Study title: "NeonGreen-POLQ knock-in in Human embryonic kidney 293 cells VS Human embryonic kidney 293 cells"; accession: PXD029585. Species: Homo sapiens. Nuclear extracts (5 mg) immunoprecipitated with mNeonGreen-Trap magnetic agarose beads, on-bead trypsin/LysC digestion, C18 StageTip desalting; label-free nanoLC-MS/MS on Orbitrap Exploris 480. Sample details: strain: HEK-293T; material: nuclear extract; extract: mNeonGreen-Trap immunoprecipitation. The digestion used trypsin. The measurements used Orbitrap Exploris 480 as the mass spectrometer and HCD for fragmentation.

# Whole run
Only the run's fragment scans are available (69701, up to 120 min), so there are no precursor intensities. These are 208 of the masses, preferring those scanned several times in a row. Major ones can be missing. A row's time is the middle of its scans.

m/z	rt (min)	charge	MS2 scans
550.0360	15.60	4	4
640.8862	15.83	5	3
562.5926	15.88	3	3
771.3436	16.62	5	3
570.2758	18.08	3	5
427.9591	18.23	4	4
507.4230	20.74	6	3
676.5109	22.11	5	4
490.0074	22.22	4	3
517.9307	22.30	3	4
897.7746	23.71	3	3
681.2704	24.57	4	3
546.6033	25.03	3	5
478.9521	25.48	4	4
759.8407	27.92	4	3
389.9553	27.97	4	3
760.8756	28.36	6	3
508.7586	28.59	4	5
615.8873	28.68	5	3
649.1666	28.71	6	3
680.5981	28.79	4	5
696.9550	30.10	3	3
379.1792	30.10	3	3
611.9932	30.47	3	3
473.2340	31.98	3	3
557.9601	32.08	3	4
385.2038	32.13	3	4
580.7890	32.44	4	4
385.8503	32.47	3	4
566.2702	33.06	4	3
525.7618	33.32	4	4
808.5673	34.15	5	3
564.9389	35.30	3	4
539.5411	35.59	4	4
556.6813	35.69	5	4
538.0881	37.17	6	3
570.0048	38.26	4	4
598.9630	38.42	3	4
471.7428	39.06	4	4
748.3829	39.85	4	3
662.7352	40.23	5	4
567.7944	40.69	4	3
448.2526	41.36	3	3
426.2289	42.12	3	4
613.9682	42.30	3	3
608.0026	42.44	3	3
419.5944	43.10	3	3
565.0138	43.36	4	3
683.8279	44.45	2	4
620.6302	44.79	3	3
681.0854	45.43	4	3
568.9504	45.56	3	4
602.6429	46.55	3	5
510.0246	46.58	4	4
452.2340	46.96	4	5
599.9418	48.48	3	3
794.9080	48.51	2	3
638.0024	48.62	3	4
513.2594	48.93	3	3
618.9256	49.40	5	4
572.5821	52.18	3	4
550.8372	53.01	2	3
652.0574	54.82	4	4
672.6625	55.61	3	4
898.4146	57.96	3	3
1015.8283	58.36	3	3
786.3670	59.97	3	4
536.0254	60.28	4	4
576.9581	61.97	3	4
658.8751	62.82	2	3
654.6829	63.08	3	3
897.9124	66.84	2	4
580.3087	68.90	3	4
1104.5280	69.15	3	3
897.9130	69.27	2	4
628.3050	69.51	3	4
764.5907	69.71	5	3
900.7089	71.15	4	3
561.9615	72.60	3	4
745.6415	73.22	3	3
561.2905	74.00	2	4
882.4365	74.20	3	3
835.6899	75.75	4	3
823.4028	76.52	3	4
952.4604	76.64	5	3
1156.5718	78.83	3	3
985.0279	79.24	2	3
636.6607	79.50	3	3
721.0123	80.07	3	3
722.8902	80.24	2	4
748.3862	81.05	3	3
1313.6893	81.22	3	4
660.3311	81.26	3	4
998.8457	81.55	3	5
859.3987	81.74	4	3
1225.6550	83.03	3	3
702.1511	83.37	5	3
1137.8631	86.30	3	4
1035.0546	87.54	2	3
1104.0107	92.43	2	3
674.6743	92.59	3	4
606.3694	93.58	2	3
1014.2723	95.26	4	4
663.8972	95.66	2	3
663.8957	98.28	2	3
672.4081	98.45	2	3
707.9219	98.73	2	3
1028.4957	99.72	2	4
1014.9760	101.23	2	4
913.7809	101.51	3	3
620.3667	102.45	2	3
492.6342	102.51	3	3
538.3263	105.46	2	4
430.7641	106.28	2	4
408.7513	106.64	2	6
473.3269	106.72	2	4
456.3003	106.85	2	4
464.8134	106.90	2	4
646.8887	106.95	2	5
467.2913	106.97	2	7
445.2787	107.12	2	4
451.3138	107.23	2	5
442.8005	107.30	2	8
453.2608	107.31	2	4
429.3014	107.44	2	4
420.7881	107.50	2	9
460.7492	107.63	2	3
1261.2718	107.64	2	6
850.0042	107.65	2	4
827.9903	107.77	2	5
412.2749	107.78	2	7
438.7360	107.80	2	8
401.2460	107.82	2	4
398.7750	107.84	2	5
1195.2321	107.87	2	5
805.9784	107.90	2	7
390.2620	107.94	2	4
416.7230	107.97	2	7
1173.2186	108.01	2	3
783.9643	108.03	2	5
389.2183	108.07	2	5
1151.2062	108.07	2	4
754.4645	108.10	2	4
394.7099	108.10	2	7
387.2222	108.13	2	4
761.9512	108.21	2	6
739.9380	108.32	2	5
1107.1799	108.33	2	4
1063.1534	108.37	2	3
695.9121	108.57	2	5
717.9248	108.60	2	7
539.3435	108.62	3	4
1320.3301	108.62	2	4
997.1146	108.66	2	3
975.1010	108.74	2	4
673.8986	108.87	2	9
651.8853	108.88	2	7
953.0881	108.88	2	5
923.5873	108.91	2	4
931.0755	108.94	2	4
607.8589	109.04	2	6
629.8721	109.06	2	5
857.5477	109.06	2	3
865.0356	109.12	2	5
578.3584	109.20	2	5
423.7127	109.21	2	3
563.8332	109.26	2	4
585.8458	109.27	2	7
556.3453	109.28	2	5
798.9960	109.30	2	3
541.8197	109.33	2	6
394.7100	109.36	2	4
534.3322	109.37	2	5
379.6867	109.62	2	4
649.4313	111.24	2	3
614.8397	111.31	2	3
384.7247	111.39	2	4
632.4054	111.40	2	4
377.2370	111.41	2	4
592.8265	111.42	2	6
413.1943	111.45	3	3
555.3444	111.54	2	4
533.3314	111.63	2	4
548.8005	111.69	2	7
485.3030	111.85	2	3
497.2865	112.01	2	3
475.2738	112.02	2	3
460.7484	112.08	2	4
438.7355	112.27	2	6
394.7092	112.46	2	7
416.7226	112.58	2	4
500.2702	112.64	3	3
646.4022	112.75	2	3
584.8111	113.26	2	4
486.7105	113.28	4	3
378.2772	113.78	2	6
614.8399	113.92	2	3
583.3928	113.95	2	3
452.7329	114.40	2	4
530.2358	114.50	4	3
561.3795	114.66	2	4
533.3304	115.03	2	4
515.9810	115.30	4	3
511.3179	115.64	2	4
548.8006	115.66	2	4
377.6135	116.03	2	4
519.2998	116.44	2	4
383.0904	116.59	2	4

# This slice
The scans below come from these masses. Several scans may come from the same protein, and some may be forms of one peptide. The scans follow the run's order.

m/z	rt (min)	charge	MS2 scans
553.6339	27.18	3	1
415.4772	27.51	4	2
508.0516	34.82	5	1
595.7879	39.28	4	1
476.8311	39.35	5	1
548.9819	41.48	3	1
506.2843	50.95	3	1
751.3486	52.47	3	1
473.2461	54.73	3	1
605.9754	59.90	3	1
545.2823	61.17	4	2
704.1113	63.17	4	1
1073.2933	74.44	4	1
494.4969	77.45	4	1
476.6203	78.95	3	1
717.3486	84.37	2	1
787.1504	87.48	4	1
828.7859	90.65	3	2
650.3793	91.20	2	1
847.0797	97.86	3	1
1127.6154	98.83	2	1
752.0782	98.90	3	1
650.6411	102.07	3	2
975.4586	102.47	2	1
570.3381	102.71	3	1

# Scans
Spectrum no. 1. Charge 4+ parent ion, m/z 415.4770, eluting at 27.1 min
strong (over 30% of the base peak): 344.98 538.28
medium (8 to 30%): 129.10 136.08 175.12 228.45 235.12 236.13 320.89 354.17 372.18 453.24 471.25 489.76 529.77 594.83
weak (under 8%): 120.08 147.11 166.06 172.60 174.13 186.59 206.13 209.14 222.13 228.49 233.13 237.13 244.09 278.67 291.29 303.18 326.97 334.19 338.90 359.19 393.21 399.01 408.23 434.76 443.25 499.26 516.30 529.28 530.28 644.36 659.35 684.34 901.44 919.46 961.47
Possible sequences:
1) HPHVLPYRENLQR, 99%
Labelled peaks: {"175.12": "y(1)+", "303.18": "y(2)+", "659.35": "y(5)+", "408.23": "y(6)++", "489.76": "y(7)++", "538.28": "y(8)++", "359.19": "y(8)+++", "594.83": "y(9)++", "644.36": "y(10)++", "235.12": "b(2)+", "372.18": "b(3)+", "186.59": "b(3)++", "471.25": "b(4)+", "236.13": "b(4)++", "334.19": "b(8)+++", "961.47": "y(7)-NH3+", "529.28": "y(8)-H2O++", "529.77": "y(8)-NH3++", "354.17": "b(3)-H2O+", "453.24": "b(4)-H2O+", "443.25": "a(4)+", "209.14": "internal HV-CO", "237.13": "internal HV", "244.09": "internal EN", "136.08": "imm. Y"}

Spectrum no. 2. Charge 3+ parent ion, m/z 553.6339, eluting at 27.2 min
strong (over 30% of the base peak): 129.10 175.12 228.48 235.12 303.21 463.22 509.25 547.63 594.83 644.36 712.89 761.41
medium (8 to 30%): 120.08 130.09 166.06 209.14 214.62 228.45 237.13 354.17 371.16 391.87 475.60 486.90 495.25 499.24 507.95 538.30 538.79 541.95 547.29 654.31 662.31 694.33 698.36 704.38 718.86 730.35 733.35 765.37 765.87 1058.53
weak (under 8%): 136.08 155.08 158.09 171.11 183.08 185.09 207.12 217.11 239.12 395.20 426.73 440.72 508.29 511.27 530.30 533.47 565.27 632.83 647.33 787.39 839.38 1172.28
Same neutral mass as scan 1, in a different charge state and at about the same time. Recurring here: that scan's b(2)+, y(1)+, y(9)++ and y(10)++.
Possible sequences:
1) HPHVLPYRENLQR, 99%
Labelled peaks: {"175.12": "y(1)+", "530.30": "y(4)+", "594.83": "y(9)++", "644.36": "y(10)++", "712.89": "y(11)++", "475.60": "y(11)+++", "761.41": "y(12)++", "507.95": "y(12)+++", "235.12": "b(2)+", "158.09": "y(1)-NH3+", "1058.53": "y(8)-NH3+", "704.38": "y(11)-NH3++", "217.11": "b(2)-H2O+", "354.17": "b(3)-H2O+", "207.12": "a(2)+", "547.63": "p-H2O+++", "209.14": "internal HV-CO", "237.13": "internal HV", "136.08": "imm. Y"}

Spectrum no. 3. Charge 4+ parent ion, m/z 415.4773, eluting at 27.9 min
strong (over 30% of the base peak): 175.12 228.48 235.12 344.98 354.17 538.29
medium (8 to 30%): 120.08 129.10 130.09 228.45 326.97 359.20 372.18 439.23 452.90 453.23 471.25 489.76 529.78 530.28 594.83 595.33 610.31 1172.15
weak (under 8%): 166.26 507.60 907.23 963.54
The same neutral mass as scan 2, in a different charge state. Shared peaks include scan 2's b(2)+, y(1)+ and y(9)++.
Possible sequences:
1) HPHVLPYRENLQR, 99%
Labelled peaks: {"175.12": "y(1)+", "489.76": "y(7)++", "538.29": "y(8)++", "359.20": "y(8)+++", "594.83": "y(9)++", "235.12": "b(2)+", "372.18": "b(3)+", "471.25": "b(4)+", "529.78": "y(8)-NH3++", "354.17": "b(3)-H2O+", "453.23": "b(4)-H2O+", "530.28": "y(8)-NH3++ iso1", "595.33": "y(9)++ iso1"}

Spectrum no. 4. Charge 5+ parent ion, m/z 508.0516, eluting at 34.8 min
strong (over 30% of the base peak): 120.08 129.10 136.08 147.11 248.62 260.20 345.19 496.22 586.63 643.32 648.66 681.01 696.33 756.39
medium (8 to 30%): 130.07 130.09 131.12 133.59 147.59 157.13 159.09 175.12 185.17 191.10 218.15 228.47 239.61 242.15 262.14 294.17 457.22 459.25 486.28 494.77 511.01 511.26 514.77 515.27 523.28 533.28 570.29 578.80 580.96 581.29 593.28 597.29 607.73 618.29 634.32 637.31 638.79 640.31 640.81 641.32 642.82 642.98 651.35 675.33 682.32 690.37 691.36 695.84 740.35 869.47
Possible sequences:
1) RHSDPWGRQDQQQLDRPFNR, 99%
Labelled peaks: {"175.12": "y(1)+", "533.28": "y(4)+", "345.19": "y(5)++", "459.25": "y(7)++", "523.28": "y(8)++", "651.35": "y(10)++", "586.63": "y(14)+++", "648.66": "y(15)+++", "681.01": "y(16)+++", "294.17": "b(2)+", "147.59": "b(2)++", "191.10": "b(3)++", "496.22": "b(4)+", "248.62": "b(4)++", "593.28": "b(5)+", "618.29": "b(10)++", "682.32": "b(11)++", "515.27": "y(4)-H2O+", "514.77": "y(8)-NH3++", "578.80": "y(9)-NH3++", "642.82": "y(10)-NH3++", "239.61": "b(4)-H2O++", "242.15": "internal QL", "457.22": "internal GRQD", "740.35": "internal PWGRQD", "120.08": "imm. F", "159.09": "imm. W"}

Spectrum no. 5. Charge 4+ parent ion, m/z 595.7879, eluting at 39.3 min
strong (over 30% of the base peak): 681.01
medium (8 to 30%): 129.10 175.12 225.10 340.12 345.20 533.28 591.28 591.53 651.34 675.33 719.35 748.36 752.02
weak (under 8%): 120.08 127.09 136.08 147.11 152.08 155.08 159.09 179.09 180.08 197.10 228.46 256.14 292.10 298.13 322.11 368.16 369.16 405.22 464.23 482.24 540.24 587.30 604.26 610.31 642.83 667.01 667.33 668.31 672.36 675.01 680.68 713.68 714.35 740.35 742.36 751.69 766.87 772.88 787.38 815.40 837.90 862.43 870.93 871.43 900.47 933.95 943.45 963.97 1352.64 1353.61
Against scan 4, this peptide measures about 156.10 Da lighter. The peaks in common include that scan's y(1)+, y(4)+, y(5)++, y(10)++ and y(16)+++. Moved by the same mass, divided by the ion's charge: that scan's b(4)+ to 340.12 (b(3)+ here), b(10)++ to 540.24 (b(9)++ here), b(11)++ to 604.26 (b(10)++ here).
Possible sequences:
1) HSDPWGRQDQQQLDRPFNR, 99%
Labelled peaks: {"175.12": "y(1)+", "533.28": "y(4)+", "345.20": "y(5)++", "651.34": "y(10)++", "772.88": "y(12)++", "681.01": "y(16)+++", "719.35": "y(17)+++", "748.36": "y(18)+++", "225.10": "b(2)+", "340.12": "b(3)+", "540.24": "b(9)++", "604.26": "b(10)++", "672.36": "y(5)-NH3+", "787.38": "y(6)-NH3+", "900.47": "y(7)-NH3+", "642.83": "y(10)-NH3++", "870.93": "y(14)-NH3++", "963.97": "y(15)-NH3++", "322.11": "b(3)-H2O+", "197.10": "a(2)+", "591.28": "p-H2O++++", "591.53": "p-NH3++++", "740.35": "internal PWGRQD", "120.08": "imm. F", "159.09": "imm. W", "871.43": "y(14)-NH3++ iso1"}

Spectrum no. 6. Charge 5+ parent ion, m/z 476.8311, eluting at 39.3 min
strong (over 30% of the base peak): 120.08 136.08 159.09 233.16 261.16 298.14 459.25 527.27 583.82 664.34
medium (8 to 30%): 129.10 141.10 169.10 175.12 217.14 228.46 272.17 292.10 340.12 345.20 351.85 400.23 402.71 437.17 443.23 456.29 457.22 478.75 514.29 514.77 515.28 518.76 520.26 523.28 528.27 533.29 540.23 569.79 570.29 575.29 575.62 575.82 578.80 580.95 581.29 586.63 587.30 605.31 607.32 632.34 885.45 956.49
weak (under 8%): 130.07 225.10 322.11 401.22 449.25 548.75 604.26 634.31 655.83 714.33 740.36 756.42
Same neutral mass as scan 5, in a different charge state and at about the same time. The peaks in common include that scan's b(2)+, b(3)+, b(9)++, b(10)++, y(1)+, y(4)+ and y(5)++.
Possible sequences:
1) HSDPWGRQDQQQLDRPFNR, 99%
Labelled peaks: {"175.12": "y(1)+", "533.29": "y(4)+", "345.20": "y(5)++", "402.71": "y(6)++", "459.25": "y(7)++", "523.28": "y(8)++", "587.30": "y(9)++", "586.63": "y(14)+++", "225.10": "b(2)+", "340.12": "b(3)+", "437.17": "b(4)+", "540.23": "b(9)++", "604.26": "b(10)++", "514.77": "y(8)-NH3++", "578.80": "y(9)-NH3++", "322.11": "b(3)-H2O+", "457.22": "internal GRQD", "528.27": "internal WGRQ", "120.08": "imm. F", "159.09": "imm. W"}

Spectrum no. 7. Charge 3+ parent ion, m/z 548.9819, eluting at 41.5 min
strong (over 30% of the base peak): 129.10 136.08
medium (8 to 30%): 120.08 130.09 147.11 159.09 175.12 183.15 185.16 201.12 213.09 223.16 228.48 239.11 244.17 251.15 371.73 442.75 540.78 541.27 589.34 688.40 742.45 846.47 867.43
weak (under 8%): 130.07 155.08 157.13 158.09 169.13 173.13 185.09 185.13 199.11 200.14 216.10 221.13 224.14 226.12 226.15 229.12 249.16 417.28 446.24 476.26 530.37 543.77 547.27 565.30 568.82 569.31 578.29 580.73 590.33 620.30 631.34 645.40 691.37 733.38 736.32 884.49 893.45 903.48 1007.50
Possible sequences:
1) KALEFVTNPDIAAKK, 99%
Labelled peaks: {"147.11": "y(1)+", "417.28": "y(4)+", "530.37": "y(5)+", "645.40": "y(6)+", "742.45": "y(7)+", "371.73": "y(7)++", "200.14": "b(2)+", "589.34": "b(5)+", "688.40": "b(6)+", "903.48": "b(8)+", "129.10": "y(1)-H2O+", "130.09": "y(1)-NH3+", "120.08": "imm. F"}

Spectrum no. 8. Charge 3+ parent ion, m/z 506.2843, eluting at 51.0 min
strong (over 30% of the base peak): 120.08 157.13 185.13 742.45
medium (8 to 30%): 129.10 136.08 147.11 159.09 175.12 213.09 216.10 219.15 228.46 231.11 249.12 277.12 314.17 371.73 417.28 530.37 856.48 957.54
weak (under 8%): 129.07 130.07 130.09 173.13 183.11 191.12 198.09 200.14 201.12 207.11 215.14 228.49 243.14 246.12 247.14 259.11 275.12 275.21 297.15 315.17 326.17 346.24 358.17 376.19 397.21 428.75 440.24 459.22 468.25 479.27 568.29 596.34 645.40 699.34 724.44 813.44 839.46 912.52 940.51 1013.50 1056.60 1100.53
Against scan 7, the neutral mass is about 128.09 Da lighter. The peaks in common include scan 7's y(1)+, y(4)+, y(5)+, y(6)+, y(7)+ and y(7)++.
Possible sequences:
1) ALEFVTNPDIAAKK, 99%
Labelled peaks: {"147.11": "y(1)+", "275.21": "y(2)+", "346.24": "y(3)+", "417.28": "y(4)+", "530.37": "y(5)+", "645.40": "y(6)+", "742.45": "y(7)+", "371.73": "y(7)++", "856.48": "y(8)+", "428.75": "y(8)++", "957.54": "y(9)+", "479.27": "y(9)++", "1056.60": "y(10)+", "185.13": "b(2)+", "314.17": "b(3)+", "129.10": "y(1)-H2O+", "130.09": "y(1)-NH3+", "724.44": "y(7)-H2O+", "839.46": "y(8)-NH3+", "940.51": "y(9)-NH3+", "157.13": "a(2)+", "173.13": "internal VT-CO", "183.11": "internal VT-H2O", "198.09": "internal TN-H2O", "200.14": "internal AK", "201.12": "internal VT", "213.09": "internal PD", "215.14": "internal LE-CO", "216.10": "internal TN", "219.15": "internal FV-CO", "243.14": "internal LE", "247.14": "internal FV", "249.12": "internal EF-CO", "259.11": "internal EF-H2O", "277.12": "internal EF", "326.17": "internal PDI", "358.17": "internal EFV-H2O", "376.19": "internal EFV", "397.21": "internal PDIA", "468.25": "internal PDIAA", "596.34": "internal PDIAAK", "120.08": "imm. F"}

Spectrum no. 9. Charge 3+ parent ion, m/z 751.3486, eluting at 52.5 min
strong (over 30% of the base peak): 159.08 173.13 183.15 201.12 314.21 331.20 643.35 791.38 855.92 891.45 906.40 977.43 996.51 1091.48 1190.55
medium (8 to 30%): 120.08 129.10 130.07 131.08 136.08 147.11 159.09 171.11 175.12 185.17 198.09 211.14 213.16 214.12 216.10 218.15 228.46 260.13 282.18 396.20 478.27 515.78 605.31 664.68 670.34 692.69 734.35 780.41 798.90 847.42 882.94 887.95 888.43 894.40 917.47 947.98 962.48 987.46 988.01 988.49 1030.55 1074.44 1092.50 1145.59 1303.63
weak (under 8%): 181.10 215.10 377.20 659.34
Possible sequences:
1) GSAVATSHFEVGNTCPSEFPSK, 90%
Labelled peaks: {"147.11": "y(1)+", "331.20": "y(3)+", "478.27": "y(4)+", "791.38": "y(7)+", "396.20": "y(7)++", "894.40": "y(8)+", "216.10": "b(3)+", "987.46": "b(10)+", "129.10": "y(1)-H2O+", "977.43": "y(9)-H2O+", "1091.48": "y(10)-H2O+", "198.09": "b(3)-H2O+", "260.13": "internal ATS", "120.08": "imm. F"}

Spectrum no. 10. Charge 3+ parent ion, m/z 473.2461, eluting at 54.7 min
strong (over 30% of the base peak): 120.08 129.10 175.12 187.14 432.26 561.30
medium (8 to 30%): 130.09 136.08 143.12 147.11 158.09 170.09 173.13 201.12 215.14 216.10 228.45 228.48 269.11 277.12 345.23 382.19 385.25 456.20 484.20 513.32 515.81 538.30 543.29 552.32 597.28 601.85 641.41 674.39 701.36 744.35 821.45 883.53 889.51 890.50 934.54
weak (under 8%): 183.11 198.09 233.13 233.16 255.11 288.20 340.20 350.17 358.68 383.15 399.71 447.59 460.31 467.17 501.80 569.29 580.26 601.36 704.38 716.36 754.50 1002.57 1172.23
Possible sequences:
1) TNMHIFIESGLR, 99%
Labelled peaks: {"175.12": "y(1)+", "288.20": "y(2)+", "345.23": "y(3)+", "432.26": "y(4)+", "561.30": "y(5)+", "674.39": "y(6)+", "821.45": "y(7)+", "934.54": "y(8)+", "216.10": "b(2)+", "484.20": "b(4)+", "597.28": "b(5)+", "744.35": "b(6)+", "158.09": "y(1)-NH3+", "543.29": "y(5)-H2O+", "198.09": "b(2)-H2O+", "467.17": "b(4)-NH3+", "580.26": "b(5)-NH3+", "456.20": "a(4)+", "569.29": "a(5)+", "269.11": "internal MH", "382.19": "internal MHI", "383.15": "internal NMH", "120.08": "imm. F"}

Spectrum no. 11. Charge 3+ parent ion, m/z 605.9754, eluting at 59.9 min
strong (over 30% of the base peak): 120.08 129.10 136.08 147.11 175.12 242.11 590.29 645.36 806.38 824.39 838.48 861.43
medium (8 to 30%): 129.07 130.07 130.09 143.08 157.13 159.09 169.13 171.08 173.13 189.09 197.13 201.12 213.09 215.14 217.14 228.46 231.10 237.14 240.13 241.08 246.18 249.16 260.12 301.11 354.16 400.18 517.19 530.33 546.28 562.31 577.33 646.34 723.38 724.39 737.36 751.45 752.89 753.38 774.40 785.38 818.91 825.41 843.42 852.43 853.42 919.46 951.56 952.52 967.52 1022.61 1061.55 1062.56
Possible sequences:
1) EEIVHFSISEDNAVVK, 99%
Labelled peaks: {"147.11": "y(1)+", "246.18": "y(2)+", "173.13": "y(3)++", "530.33": "y(5)+", "645.36": "y(6)+", "774.40": "y(7)+", "861.43": "y(8)+", "1061.55": "y(10)+", "129.10": "y(1)-H2O+", "130.09": "y(1)-NH3+", "843.42": "y(8)-H2O+", "241.08": "b(2)-H2O+", "590.29": "b(5)-H2O+", "737.36": "b(6)-H2O+", "824.39": "b(7)-H2O+", "231.10": "a(2)+", "301.11": "internal DNA", "120.08": "imm. F", "1062.56": "y(10)+ iso1"}

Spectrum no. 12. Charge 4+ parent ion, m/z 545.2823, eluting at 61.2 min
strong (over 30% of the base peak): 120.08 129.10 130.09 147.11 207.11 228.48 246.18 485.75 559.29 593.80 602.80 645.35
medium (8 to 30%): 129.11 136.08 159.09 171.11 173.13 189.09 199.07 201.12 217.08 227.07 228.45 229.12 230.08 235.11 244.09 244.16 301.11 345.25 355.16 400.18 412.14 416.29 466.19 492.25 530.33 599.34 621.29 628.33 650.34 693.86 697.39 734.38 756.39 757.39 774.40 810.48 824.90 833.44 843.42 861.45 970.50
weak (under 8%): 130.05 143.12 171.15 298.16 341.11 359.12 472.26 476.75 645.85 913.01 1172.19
Against scan 11, the neutral mass is about 362.20 Da heavier. Shared peaks include scan 11's y(1)+, y(2)+, y(3)++, y(5)+, y(6)+, y(7)+ and y(8)+.
Possible sequences:
1) SFKEEIVHFSISEDNAVVK, 99%
Labelled peaks: {"147.11": "y(1)+", "246.18": "y(2)+", "345.25": "y(3)+", "173.13": "y(3)++", "416.29": "y(4)+", "530.33": "y(5)+", "645.35": "y(6)+", "774.40": "y(7)+", "861.45": "y(8)+", "235.11": "b(2)+", "492.25": "b(4)+", "621.29": "b(5)+", "734.38": "b(6)+", "833.44": "b(7)+", "970.50": "b(8)+", "485.75": "b(8)++", "559.29": "b(9)++", "602.80": "b(10)++", "824.90": "b(14)++", "129.10": "y(1)-H2O+", "130.09": "y(1)-NH3+", "628.33": "y(6)-NH3+", "756.39": "y(7)-H2O+", "757.39": "y(7)-NH3+", "843.42": "y(8)-H2O+", "476.75": "b(8)-H2O++", "593.80": "b(10)-H2O++", "650.34": "b(11)-H2O++", "693.86": "b(12)-H2O++", "207.11": "a(2)+", "143.12": "internal AV-CO", "171.11": "internal AV", "189.09": "internal SE-CO", "199.07": "internal SE-H2O", "201.12": "internal SI", "217.08": "internal SE", "230.08": "internal DN", "301.11": "internal DNA", "341.11": "internal EDN-H2O", "359.12": "internal EDN", "400.18": "internal DNAV", "120.08": "imm. F"}

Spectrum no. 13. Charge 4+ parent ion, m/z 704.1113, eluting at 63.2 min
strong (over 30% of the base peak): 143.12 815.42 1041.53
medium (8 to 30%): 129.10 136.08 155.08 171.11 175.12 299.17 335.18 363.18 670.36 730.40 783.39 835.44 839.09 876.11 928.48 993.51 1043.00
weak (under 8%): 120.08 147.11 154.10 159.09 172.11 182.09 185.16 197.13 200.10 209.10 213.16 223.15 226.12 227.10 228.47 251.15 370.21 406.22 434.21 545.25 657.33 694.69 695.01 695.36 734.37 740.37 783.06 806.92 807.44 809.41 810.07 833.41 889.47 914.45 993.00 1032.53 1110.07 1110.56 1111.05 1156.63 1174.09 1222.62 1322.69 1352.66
Possible sequences:
1) GLQAPGAHPEWGSSVPLRQDLWQQR, 99%
Labelled peaks: {"175.12": "y(1)+", "730.40": "y(5)+", "670.36": "y(10)++", "806.92": "y(13)++", "835.44": "y(14)++", "928.48": "y(15)++", "993.00": "y(16)++", "1041.53": "y(17)++", "694.69": "y(17)+++", "1110.07": "y(18)++", "740.37": "y(18)+++", "1174.09": "y(20)++", "783.06": "y(20)+++", "1222.62": "y(21)++", "815.42": "y(21)+++", "839.09": "y(22)+++", "171.11": "b(2)+", "299.17": "b(3)+", "370.21": "b(4)+", "1322.69": "y(10)-NH3+", "1032.53": "y(17)-H2O++", "406.22": "b(9)-H2O++", "143.12": "a(2)+", "155.08": "internal PG", "172.11": "internal QA-CO", "197.13": "internal VP", "200.10": "internal QA", "209.10": "internal AH", "226.12": "internal APG", "227.10": "internal PE", "363.18": "internal PGAH", "159.09": "imm. W", "783.39": "y(20)+++ iso1", "993.51": "y(16)++ iso1", "1110.56": "y(18)++ iso1"}

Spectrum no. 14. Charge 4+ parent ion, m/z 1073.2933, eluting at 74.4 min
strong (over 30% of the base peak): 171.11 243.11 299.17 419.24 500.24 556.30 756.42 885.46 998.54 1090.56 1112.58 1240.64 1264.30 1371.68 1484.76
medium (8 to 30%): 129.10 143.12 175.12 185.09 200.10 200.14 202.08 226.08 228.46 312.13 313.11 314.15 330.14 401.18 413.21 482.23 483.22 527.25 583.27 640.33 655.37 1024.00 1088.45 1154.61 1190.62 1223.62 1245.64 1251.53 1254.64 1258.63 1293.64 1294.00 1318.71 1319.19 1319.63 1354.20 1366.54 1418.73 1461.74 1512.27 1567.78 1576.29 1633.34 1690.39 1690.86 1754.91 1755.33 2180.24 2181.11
Possible sequences:
1) VAQNSPSVENIQTSQAEQAKPLQEDILMQNIETVHPFR, 99%
Labelled peaks: {"175.12": "y(1)+", "419.24": "y(3)+", "556.30": "y(4)+", "655.37": "y(5)+", "756.42": "y(6)+", "885.46": "y(7)+", "998.54": "y(8)+", "1112.58": "y(9)+", "1240.64": "y(10)+", "1371.68": "y(11)+", "1484.76": "y(12)+", "1090.56": "y(18)++", "1154.61": "y(19)++", "1354.20": "y(23)++", "1461.74": "y(25)++", "1512.27": "y(26)++", "1576.29": "y(27)++", "1264.30": "y(33)+++", "171.11": "b(2)+", "299.17": "b(3)+", "500.24": "b(5)+", "1223.62": "y(10)-NH3+", "1245.64": "y(21)-NH3++", "1567.78": "y(27)-NH3++", "482.23": "b(5)-H2O+", "483.22": "b(5)-NH3+", "143.12": "a(2)+", "185.09": "internal SP", "200.10": "internal AQ", "200.14": "internal AK", "202.08": "internal NS", "243.11": "internal QN", "312.13": "internal QNS-H2O", "314.15": "internal AQN", "330.14": "internal QNS", "401.18": "internal AQNS", "527.25": "internal PSVEN", "583.27": "internal PLQED", "640.33": "internal PSVENI"}

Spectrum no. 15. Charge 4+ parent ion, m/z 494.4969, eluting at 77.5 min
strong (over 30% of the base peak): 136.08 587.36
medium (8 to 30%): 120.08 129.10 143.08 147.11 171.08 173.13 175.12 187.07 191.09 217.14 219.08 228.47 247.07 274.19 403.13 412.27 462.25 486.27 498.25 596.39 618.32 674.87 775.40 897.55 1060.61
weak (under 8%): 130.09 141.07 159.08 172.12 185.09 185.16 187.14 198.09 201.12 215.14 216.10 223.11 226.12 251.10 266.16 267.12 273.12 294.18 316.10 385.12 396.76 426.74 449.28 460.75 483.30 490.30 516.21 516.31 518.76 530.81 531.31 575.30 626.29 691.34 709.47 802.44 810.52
Possible sequences:
1) DMSSIYSMYSTLLAHKK, 99%
Labelled peaks: {"147.11": "y(1)+", "412.27": "y(3)+", "483.30": "y(4)+", "596.39": "y(5)+", "709.47": "y(6)+", "810.52": "y(7)+", "897.55": "y(8)+", "449.28": "y(8)++", "1060.61": "y(9)+", "530.81": "y(9)++", "247.07": "b(2)+", "129.10": "y(1)-H2O+", "130.09": "y(1)-NH3+", "396.76": "y(7)-H2O++", "316.10": "b(3)-H2O+", "403.13": "b(4)-H2O+", "516.21": "b(5)-H2O+", "219.08": "a(2)+", "136.08": "imm. Y", "531.31": "y(9)++ iso1"}

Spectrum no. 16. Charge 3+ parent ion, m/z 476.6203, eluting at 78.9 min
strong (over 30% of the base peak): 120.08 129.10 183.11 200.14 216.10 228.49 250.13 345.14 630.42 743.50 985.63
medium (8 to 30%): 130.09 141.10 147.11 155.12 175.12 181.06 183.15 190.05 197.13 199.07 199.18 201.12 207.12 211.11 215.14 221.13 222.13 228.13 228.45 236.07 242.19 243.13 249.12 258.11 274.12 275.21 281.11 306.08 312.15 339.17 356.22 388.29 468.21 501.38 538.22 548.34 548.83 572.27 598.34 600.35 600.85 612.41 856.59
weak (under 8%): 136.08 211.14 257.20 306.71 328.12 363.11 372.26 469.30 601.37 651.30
Possible sequences:
1) NLSQEIIELLKK, 99%
Labelled peaks: {"147.11": "y(1)+", "275.21": "y(2)+", "388.29": "y(3)+", "501.38": "y(4)+", "630.42": "y(5)+", "743.50": "y(6)+", "372.26": "y(6)++", "856.59": "y(7)+", "985.63": "y(8)+", "228.13": "b(2)+", "572.27": "b(5)+", "129.10": "y(1)-H2O+", "130.09": "y(1)-NH3+", "257.20": "y(2)-H2O+", "612.41": "y(5)-H2O+", "306.71": "y(5)-H2O++", "548.34": "y(9)-H2O++", "548.83": "y(9)-NH3++", "211.11": "b(2)-NH3+", "200.14": "a(2)+", "183.11": "internal LS-H2O", "201.12": "internal LS", "215.14": "internal EI-CO", "216.10": "internal SQ", "242.19": "internal LK", "243.13": "internal EI", "258.11": "internal QE", "345.14": "internal SQE", "356.22": "internal EII", "469.30": "internal IIEL"}

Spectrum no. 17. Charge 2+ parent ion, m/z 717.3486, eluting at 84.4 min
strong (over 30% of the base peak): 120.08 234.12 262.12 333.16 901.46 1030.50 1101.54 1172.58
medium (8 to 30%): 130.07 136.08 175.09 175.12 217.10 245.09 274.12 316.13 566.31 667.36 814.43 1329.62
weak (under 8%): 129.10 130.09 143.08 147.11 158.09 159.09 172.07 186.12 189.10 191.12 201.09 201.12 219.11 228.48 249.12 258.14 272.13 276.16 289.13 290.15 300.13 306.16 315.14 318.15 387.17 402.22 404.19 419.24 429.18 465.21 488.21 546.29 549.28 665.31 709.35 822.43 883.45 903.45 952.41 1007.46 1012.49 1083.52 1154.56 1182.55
Possible sequences:
1) NFAAESFTFLMR, 99%
Labelled peaks: {"175.12": "y(1)+", "306.16": "y(2)+", "419.24": "y(3)+", "566.31": "y(4)+", "667.36": "y(5)+", "814.43": "y(6)+", "901.46": "y(7)+", "1030.50": "y(8)+", "1101.54": "y(9)+", "1172.58": "y(10)+", "262.12": "b(2)+", "333.16": "b(3)+", "404.19": "b(4)+", "158.09": "y(1)-NH3+", "289.13": "y(2)-NH3+", "402.22": "y(3)-NH3+", "883.45": "y(7)-H2O+", "1012.49": "y(8)-H2O+", "1083.52": "y(9)-H2O+", "1154.56": "y(10)-H2O+", "245.09": "b(2)-NH3+", "315.14": "b(3)-H2O+", "316.13": "b(3)-NH3+", "387.17": "b(4)-NH3+", "234.12": "a(2)+", "143.08": "internal AA", "191.12": "internal FA-CO", "201.09": "internal AE", "219.11": "internal FA", "249.12": "internal FT", "272.13": "internal AAE", "290.15": "internal FAA", "120.08": "imm. F"}

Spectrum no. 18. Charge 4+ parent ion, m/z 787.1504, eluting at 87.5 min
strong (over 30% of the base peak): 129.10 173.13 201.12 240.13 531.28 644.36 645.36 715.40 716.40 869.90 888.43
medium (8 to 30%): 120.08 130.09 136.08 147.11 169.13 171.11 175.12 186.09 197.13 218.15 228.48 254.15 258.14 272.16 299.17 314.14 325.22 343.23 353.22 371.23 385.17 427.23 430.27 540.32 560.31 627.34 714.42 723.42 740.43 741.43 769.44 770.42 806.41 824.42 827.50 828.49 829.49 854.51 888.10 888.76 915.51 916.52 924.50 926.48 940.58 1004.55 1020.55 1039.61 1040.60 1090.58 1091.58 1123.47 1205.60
Possible sequences:
1) LGTVLPVIEKEIDPENFKDIMEETEEK, 90%
Labelled peaks: {"147.11": "y(1)+", "1123.47": "y(9)+", "869.90": "y(14)++", "888.10": "y(22)+++", "171.11": "b(2)+", "272.16": "b(3)+", "371.23": "b(4)+", "129.10": "y(1)-H2O+", "130.09": "y(1)-NH3+", "258.14": "y(2)-H2O+", "254.15": "b(3)-H2O+", "353.22": "b(4)-H2O+", "343.23": "a(4)+", "120.08": "imm. F", "888.43": "y(22)+++ iso1"}
Probably co-isolated: TVLGQQILGQLDSSSLALPSEAK [z=3] - b(2)+ 201.12, y(2)+ 218.15, y(5)+ 531.28, b(6)+ 627.34, y(6)+ 644.36, y(7)+ 715.40, b(7)+ 740.43, y(8)+ 828.49, y(9)+ 915.51

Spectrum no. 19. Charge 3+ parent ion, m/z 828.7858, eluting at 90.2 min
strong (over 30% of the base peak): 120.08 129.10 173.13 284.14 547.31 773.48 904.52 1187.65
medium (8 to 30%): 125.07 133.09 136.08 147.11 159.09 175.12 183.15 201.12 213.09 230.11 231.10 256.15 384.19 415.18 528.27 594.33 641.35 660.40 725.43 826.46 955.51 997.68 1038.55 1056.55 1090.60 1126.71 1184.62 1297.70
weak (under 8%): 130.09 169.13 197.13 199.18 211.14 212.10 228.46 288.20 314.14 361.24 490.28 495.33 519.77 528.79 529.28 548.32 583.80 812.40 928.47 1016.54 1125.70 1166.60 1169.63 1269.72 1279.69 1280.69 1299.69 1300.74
Possible sequences:
1) KLGPVTETETQLPWMLIGETLK, 99%
Labelled peaks: {"147.11": "y(1)+", "361.24": "y(3)+", "490.28": "y(4)+", "547.31": "y(5)+", "660.40": "y(6)+", "773.48": "y(7)+", "904.52": "y(8)+", "1090.60": "y(9)+", "1187.65": "y(10)+", "594.33": "y(10)++", "1300.74": "y(11)+", "495.33": "b(5)+", "725.43": "b(7)+", "826.46": "b(8)+", "955.51": "b(9)+", "1056.55": "b(10)+", "528.79": "b(10)++", "1184.62": "b(11)+", "1297.70": "b(12)+", "1169.63": "b(21)++", "129.10": "y(1)-H2O+", "130.09": "y(1)-NH3+", "1038.55": "b(10)-H2O+", "519.77": "b(10)-H2O++", "1166.60": "b(11)-H2O+", "583.80": "b(11)-H2O++", "1279.69": "b(12)-H2O+", "1280.69": "b(12)-NH3+", "169.13": "internal PV-CO", "173.13": "internal VT-CO", "183.15": "internal LP-CO", "197.13": "internal PV", "201.12": "internal VT", "211.14": "internal LP", "212.10": "internal TQ-H2O", "213.09": "internal TE-H2O", "230.11": "internal TQ", "231.10": "internal TE", "256.15": "internal PW-CO", "284.14": "internal PW", "415.18": "internal PWM", "528.27": "internal PVTET", "641.35": "internal PWMLI", "159.09": "imm. W"}

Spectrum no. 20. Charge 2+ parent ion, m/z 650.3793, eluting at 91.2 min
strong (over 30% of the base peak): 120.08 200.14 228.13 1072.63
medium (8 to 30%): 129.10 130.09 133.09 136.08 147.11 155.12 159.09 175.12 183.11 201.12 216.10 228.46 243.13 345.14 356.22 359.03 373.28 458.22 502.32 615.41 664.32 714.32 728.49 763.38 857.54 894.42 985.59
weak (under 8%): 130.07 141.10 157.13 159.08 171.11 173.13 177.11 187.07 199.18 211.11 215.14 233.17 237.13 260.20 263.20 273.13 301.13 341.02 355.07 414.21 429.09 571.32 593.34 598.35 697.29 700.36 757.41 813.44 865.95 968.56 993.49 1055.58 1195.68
Relative to scan 16, the neutral mass is about 128.10 Da lighter. The peaks in common include that scan's b(2)+ and y(1)+. Moved by the same mass: scan 16's y(3)+ to 260.20 (y(2)+ here), y(4)+ to 373.28 (y(3)+ here), y(5)+ to 502.32 (y(4)+ here), y(6)+ to 615.41 (y(5)+ here), y(7)+ to 728.49 (y(6)+ here).
Possible sequences:
1) NLSQEIIELLK, 99%
Labelled peaks: {"147.11": "y(1)+", "260.20": "y(2)+", "373.28": "y(3)+", "502.32": "y(4)+", "615.41": "y(5)+", "728.49": "y(6)+", "857.54": "y(7)+", "985.59": "y(8)+", "1072.63": "y(9)+", "228.13": "b(2)+", "129.10": "y(1)-H2O+", "130.09": "y(1)-NH3+", "968.56": "y(8)-NH3+", "211.11": "b(2)-NH3+", "200.14": "a(2)+", "345.14": "internal SQE", "356.22": "internal EII", "458.22": "internal LSQE"}

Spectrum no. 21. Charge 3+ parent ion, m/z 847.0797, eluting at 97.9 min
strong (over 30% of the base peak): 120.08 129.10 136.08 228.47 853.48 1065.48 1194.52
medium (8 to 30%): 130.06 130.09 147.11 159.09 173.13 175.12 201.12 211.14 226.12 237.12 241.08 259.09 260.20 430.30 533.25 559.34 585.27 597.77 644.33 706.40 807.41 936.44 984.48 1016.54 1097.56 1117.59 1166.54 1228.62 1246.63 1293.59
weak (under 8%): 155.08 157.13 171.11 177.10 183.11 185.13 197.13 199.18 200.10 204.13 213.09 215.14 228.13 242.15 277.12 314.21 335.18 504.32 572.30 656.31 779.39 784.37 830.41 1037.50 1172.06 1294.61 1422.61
Possible sequences:
1) IDRTASYEEEVETYFFEGLLK, 99%
Labelled peaks: {"147.11": "y(1)+", "260.20": "y(2)+", "430.30": "y(4)+", "559.34": "y(5)+", "706.40": "y(6)+", "853.48": "y(7)+", "1016.54": "y(8)+", "1117.59": "y(9)+", "1246.63": "y(10)+", "644.33": "b(6)+", "807.41": "b(7)+", "936.44": "b(8)+", "1065.48": "b(9)+", "533.25": "b(9)++", "1194.52": "b(10)+", "597.77": "b(10)++", "1293.59": "b(11)+", "1422.61": "b(12)+", "129.10": "y(1)-H2O+", "130.09": "y(1)-NH3+", "1228.62": "y(10)-H2O+", "201.12": "a(2)+", "1166.54": "a(10)+", "171.11": "internal GL", "241.08": "internal EE-H2O", "259.09": "internal EE", "277.12": "internal FE", "120.08": "imm. F", "136.08": "imm. Y"}

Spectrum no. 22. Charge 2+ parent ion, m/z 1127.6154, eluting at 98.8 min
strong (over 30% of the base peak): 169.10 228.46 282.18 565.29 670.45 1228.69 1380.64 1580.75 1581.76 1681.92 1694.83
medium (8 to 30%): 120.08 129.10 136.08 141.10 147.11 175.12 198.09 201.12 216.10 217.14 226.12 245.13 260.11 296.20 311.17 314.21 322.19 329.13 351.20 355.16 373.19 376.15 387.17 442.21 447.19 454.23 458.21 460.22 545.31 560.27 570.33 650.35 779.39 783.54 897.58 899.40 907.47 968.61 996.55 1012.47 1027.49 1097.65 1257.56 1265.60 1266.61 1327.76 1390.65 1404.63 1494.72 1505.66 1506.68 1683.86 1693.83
Possible sequences:
1) LMQSLPQEVMEANLPSILLK, 99%
Labelled peaks: {"147.11": "y(1)+", "670.45": "y(6)+", "783.54": "y(7)+", "897.58": "y(8)+", "968.61": "y(9)+", "1097.65": "y(10)+", "1228.69": "y(11)+", "1327.76": "y(12)+", "1681.92": "y(15)+", "245.13": "b(2)+", "373.19": "b(3)+", "460.22": "b(4)+", "129.10": "y(1)-H2O+", "996.55": "y(18)-H2O++", "217.14": "a(2)+", "296.20": "internal SIL-H2O", "314.21": "internal SIL", "355.16": "internal PQE", "454.23": "internal PQEV"}
Probably co-isolated: DYPALLSLDENELEEQFVK [z=2] - b(3)+ 376.15, b(4)+ 447.19, b(5)+ 560.27, y(5)+ 650.35

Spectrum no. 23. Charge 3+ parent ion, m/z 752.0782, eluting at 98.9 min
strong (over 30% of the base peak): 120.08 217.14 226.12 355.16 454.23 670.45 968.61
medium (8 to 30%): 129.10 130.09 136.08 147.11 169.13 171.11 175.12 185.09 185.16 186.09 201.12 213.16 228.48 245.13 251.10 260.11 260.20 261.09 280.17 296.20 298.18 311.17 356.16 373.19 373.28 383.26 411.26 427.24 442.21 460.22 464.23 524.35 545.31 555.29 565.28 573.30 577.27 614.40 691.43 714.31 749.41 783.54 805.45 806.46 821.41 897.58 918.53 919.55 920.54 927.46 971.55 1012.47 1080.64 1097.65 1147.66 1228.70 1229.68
Same neutral mass as scan 22, in a different charge state and at about the same time. Recurring here: scan 22's b(4)+, y(1)+, y(6)+, y(7)+, y(8)+, y(9)+, y(10)+ and y(11)+.
Possible sequences:
1) LMQSLPQEVMEANLPSILLK, 99%
Labelled peaks: {"147.11": "y(1)+", "260.20": "y(2)+", "373.28": "y(3)+", "670.45": "y(6)+", "783.54": "y(7)+", "897.58": "y(8)+", "968.61": "y(9)+", "1097.65": "y(10)+", "1228.70": "y(11)+", "245.13": "b(2)+", "373.19": "b(3)+", "460.22": "b(4)+", "573.30": "b(5)+", "927.46": "b(8)+", "129.10": "y(1)-H2O+", "130.09": "y(1)-NH3+", "383.26": "y(7)-H2O++", "1080.64": "y(10)-NH3+", "356.16": "b(3)-NH3+", "442.21": "b(4)-H2O+", "555.29": "b(5)-H2O+", "217.14": "a(2)+", "545.31": "a(5)+", "298.18": "internal SLP", "355.16": "internal PQE", "411.26": "internal LPSI", "454.23": "internal PQEV", "524.35": "internal PSILL", "714.31": "internal PQEVME"}

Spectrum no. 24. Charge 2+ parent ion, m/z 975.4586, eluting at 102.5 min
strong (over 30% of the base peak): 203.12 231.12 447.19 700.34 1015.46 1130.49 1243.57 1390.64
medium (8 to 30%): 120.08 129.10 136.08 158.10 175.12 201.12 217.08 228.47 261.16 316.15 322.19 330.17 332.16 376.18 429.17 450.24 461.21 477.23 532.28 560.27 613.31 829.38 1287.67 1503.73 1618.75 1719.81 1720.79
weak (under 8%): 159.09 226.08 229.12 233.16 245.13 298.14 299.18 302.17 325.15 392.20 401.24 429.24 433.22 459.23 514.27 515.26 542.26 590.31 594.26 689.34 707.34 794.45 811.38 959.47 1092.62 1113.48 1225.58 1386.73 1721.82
Possible sequences:
1) MVTDIFLDWESYQFR, 99%
Labelled peaks: {"175.12": "y(1)+", "322.19": "y(2)+", "450.24": "y(3)+", "613.31": "y(4)+", "700.34": "y(5)+", "829.38": "y(6)+", "1015.46": "y(7)+", "1130.49": "y(8)+", "1243.57": "y(9)+", "1390.64": "y(10)+", "1503.73": "y(11)+", "1618.75": "y(12)+", "1719.81": "y(13)+", "231.12": "b(2)+", "332.16": "b(3)+", "447.19": "b(4)+", "560.27": "b(5)+", "707.34": "b(6)+", "433.22": "y(3)-NH3+", "811.38": "y(6)-H2O+", "542.26": "b(5)-H2O+", "203.12": "a(2)+", "532.28": "a(5)+", "201.12": "internal VT", "217.08": "internal TD", "229.12": "internal DI", "233.16": "internal IF-CO", "261.16": "internal IF", "298.14": "internal VTD-H2O", "316.15": "internal VTD", "330.17": "internal TDI", "376.18": "internal DIF", "477.23": "internal TDIF", "120.08": "imm. F", "136.08": "imm. Y", "159.09": "imm. W"}

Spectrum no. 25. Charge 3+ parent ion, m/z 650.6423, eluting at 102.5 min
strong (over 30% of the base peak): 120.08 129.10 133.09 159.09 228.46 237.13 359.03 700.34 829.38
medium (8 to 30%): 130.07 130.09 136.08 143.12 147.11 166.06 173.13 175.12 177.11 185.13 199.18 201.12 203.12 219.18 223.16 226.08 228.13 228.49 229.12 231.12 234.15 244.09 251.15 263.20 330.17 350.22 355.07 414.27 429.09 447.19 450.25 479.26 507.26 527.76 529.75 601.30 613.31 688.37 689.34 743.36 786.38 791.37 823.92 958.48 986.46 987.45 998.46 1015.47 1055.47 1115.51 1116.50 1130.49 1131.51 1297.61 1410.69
Same neutral mass as scan 24, at another charge and at about the same time. Shared peaks include that scan's b(4)+, y(1)+, y(3)+, y(4)+, y(5)+, y(6)+, y(7)+ and y(8)+.
Possible sequences:
1) MVTDIFLDWESYQFR, 99%
Labelled peaks: {"175.12": "y(1)+", "450.25": "y(3)+", "613.31": "y(4)+", "700.34": "y(5)+", "829.38": "y(6)+", "1015.47": "y(7)+", "1130.49": "y(8)+", "231.12": "b(2)+", "447.19": "b(4)+", "743.36": "y(11)-H2O++", "689.34": "b(6)-H2O+", "203.12": "a(2)+", "330.17": "internal TDI", "120.08": "imm. F", "136.08": "imm. Y", "159.09": "imm. W"}

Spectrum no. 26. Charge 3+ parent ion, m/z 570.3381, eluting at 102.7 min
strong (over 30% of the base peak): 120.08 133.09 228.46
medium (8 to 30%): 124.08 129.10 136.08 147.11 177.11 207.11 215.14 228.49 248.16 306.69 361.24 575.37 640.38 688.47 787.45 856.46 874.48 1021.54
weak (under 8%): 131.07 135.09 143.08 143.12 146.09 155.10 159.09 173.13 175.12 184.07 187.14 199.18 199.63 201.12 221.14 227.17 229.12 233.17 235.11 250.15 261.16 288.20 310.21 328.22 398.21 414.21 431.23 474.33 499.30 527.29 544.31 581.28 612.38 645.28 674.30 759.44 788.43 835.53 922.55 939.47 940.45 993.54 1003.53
Possible sequences:
1) AADRLLFSFLTLITK, 99%
Labelled peaks: {"147.11": "y(1)+", "248.16": "y(2)+", "361.24": "y(3)+", "474.33": "y(4)+", "575.37": "y(5)+", "688.47": "y(6)+", "835.53": "y(7)+", "922.55": "y(8)+", "143.08": "b(2)+", "414.21": "b(4)+", "527.29": "b(5)+", "640.38": "b(6)+", "787.45": "b(7)+", "874.48": "b(8)+", "1021.54": "b(9)+", "129.10": "y(1)-H2O+", "856.46": "b(8)-H2O+", "1003.53": "b(9)-H2O+", "499.30": "a(5)+", "612.38": "a(6)+", "993.54": "a(9)+", "310.21": "internal LTL-H2O", "328.22": "internal LTL", "120.08": "imm. F"}

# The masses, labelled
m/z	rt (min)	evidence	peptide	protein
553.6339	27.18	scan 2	HPHVLPYRENLQR	UTP20
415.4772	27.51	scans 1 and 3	HPHVLPYRENLQR	UTP20
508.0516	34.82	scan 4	RHSDPWGRQDQQQLDRPFNR	PHF3
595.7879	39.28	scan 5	HSDPWGRQDQQQLDRPFNR	PHF3
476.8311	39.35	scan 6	HSDPWGRQDQQQLDRPFNR	PHF3
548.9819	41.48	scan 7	KALEFVTNPDIAAKK	UTP20
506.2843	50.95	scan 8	ALEFVTNPDIAAKK	UTP20
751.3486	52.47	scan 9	GSAVATSHFEVGNTCPSEFPSK	PHF3
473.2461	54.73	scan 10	TNMHIFIESGLR	UTP20
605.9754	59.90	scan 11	EEIVHFSISEDNAVVK	UTP20
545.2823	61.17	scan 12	SFKEEIVHFSISEDNAVVK	UTP20
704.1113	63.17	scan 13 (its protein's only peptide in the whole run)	GLQAPGAHPEWGSSVPLRQDLWQQR	PATZ1 (rests on one peptide)
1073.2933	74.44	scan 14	VAQNSPSVENIQTSQAEQAKPLQEDILMQNIETVHPFR	PHF3
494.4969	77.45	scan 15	DMSSIYSMYSTLLAHKK	UTP20
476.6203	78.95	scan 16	NLSQEIIELLKK	UTP20
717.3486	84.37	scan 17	NFAAESFTFLMR	UTP20
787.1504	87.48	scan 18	LGTVLPVIEKEIDPENFKDIMEETEEK	UTP20
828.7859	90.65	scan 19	KLGPVTETETQLPWMLIGETLK	UTP20
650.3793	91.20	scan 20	NLSQEIIELLK	UTP20
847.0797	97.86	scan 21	IDRTASYEEEVETYFFEGLLK	UTP20
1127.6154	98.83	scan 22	LMQSLPQEVMEANLPSILLK	UTP20
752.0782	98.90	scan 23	LMQSLPQEVMEANLPSILLK	UTP20
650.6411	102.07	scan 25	MVTDIFLDWESYQFR	UTP20
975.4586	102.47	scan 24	MVTDIFLDWESYQFR	UTP20
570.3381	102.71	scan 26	AADRLLFSFLTLITK	UTP20

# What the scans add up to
- Scans 1, 2, 3, 7, 8, 10, 11, 12, 15, 16, 17, 18, 19, 20, 21, 22, 23, 24, 25 and 26: 16 peptides of Small subunit processome component 20 homolog (UTP20, O75691). These scans cover residues 34-54, 166-182, 187-198, 253-274, 965-977, 983-1001, 1158-1172, 1830-1849, 2078-2089, 2403-2444, 2691-2702 and 2731-2745 of its 2785 residues.
- Scans 4, 5, 6, 9 and 14: 4 peptides of PHD finger protein 3 (PHF3, Q92576). These scans cover residues 1718-1755, 1757-1778 and 1896-1915 of its 2039 residues.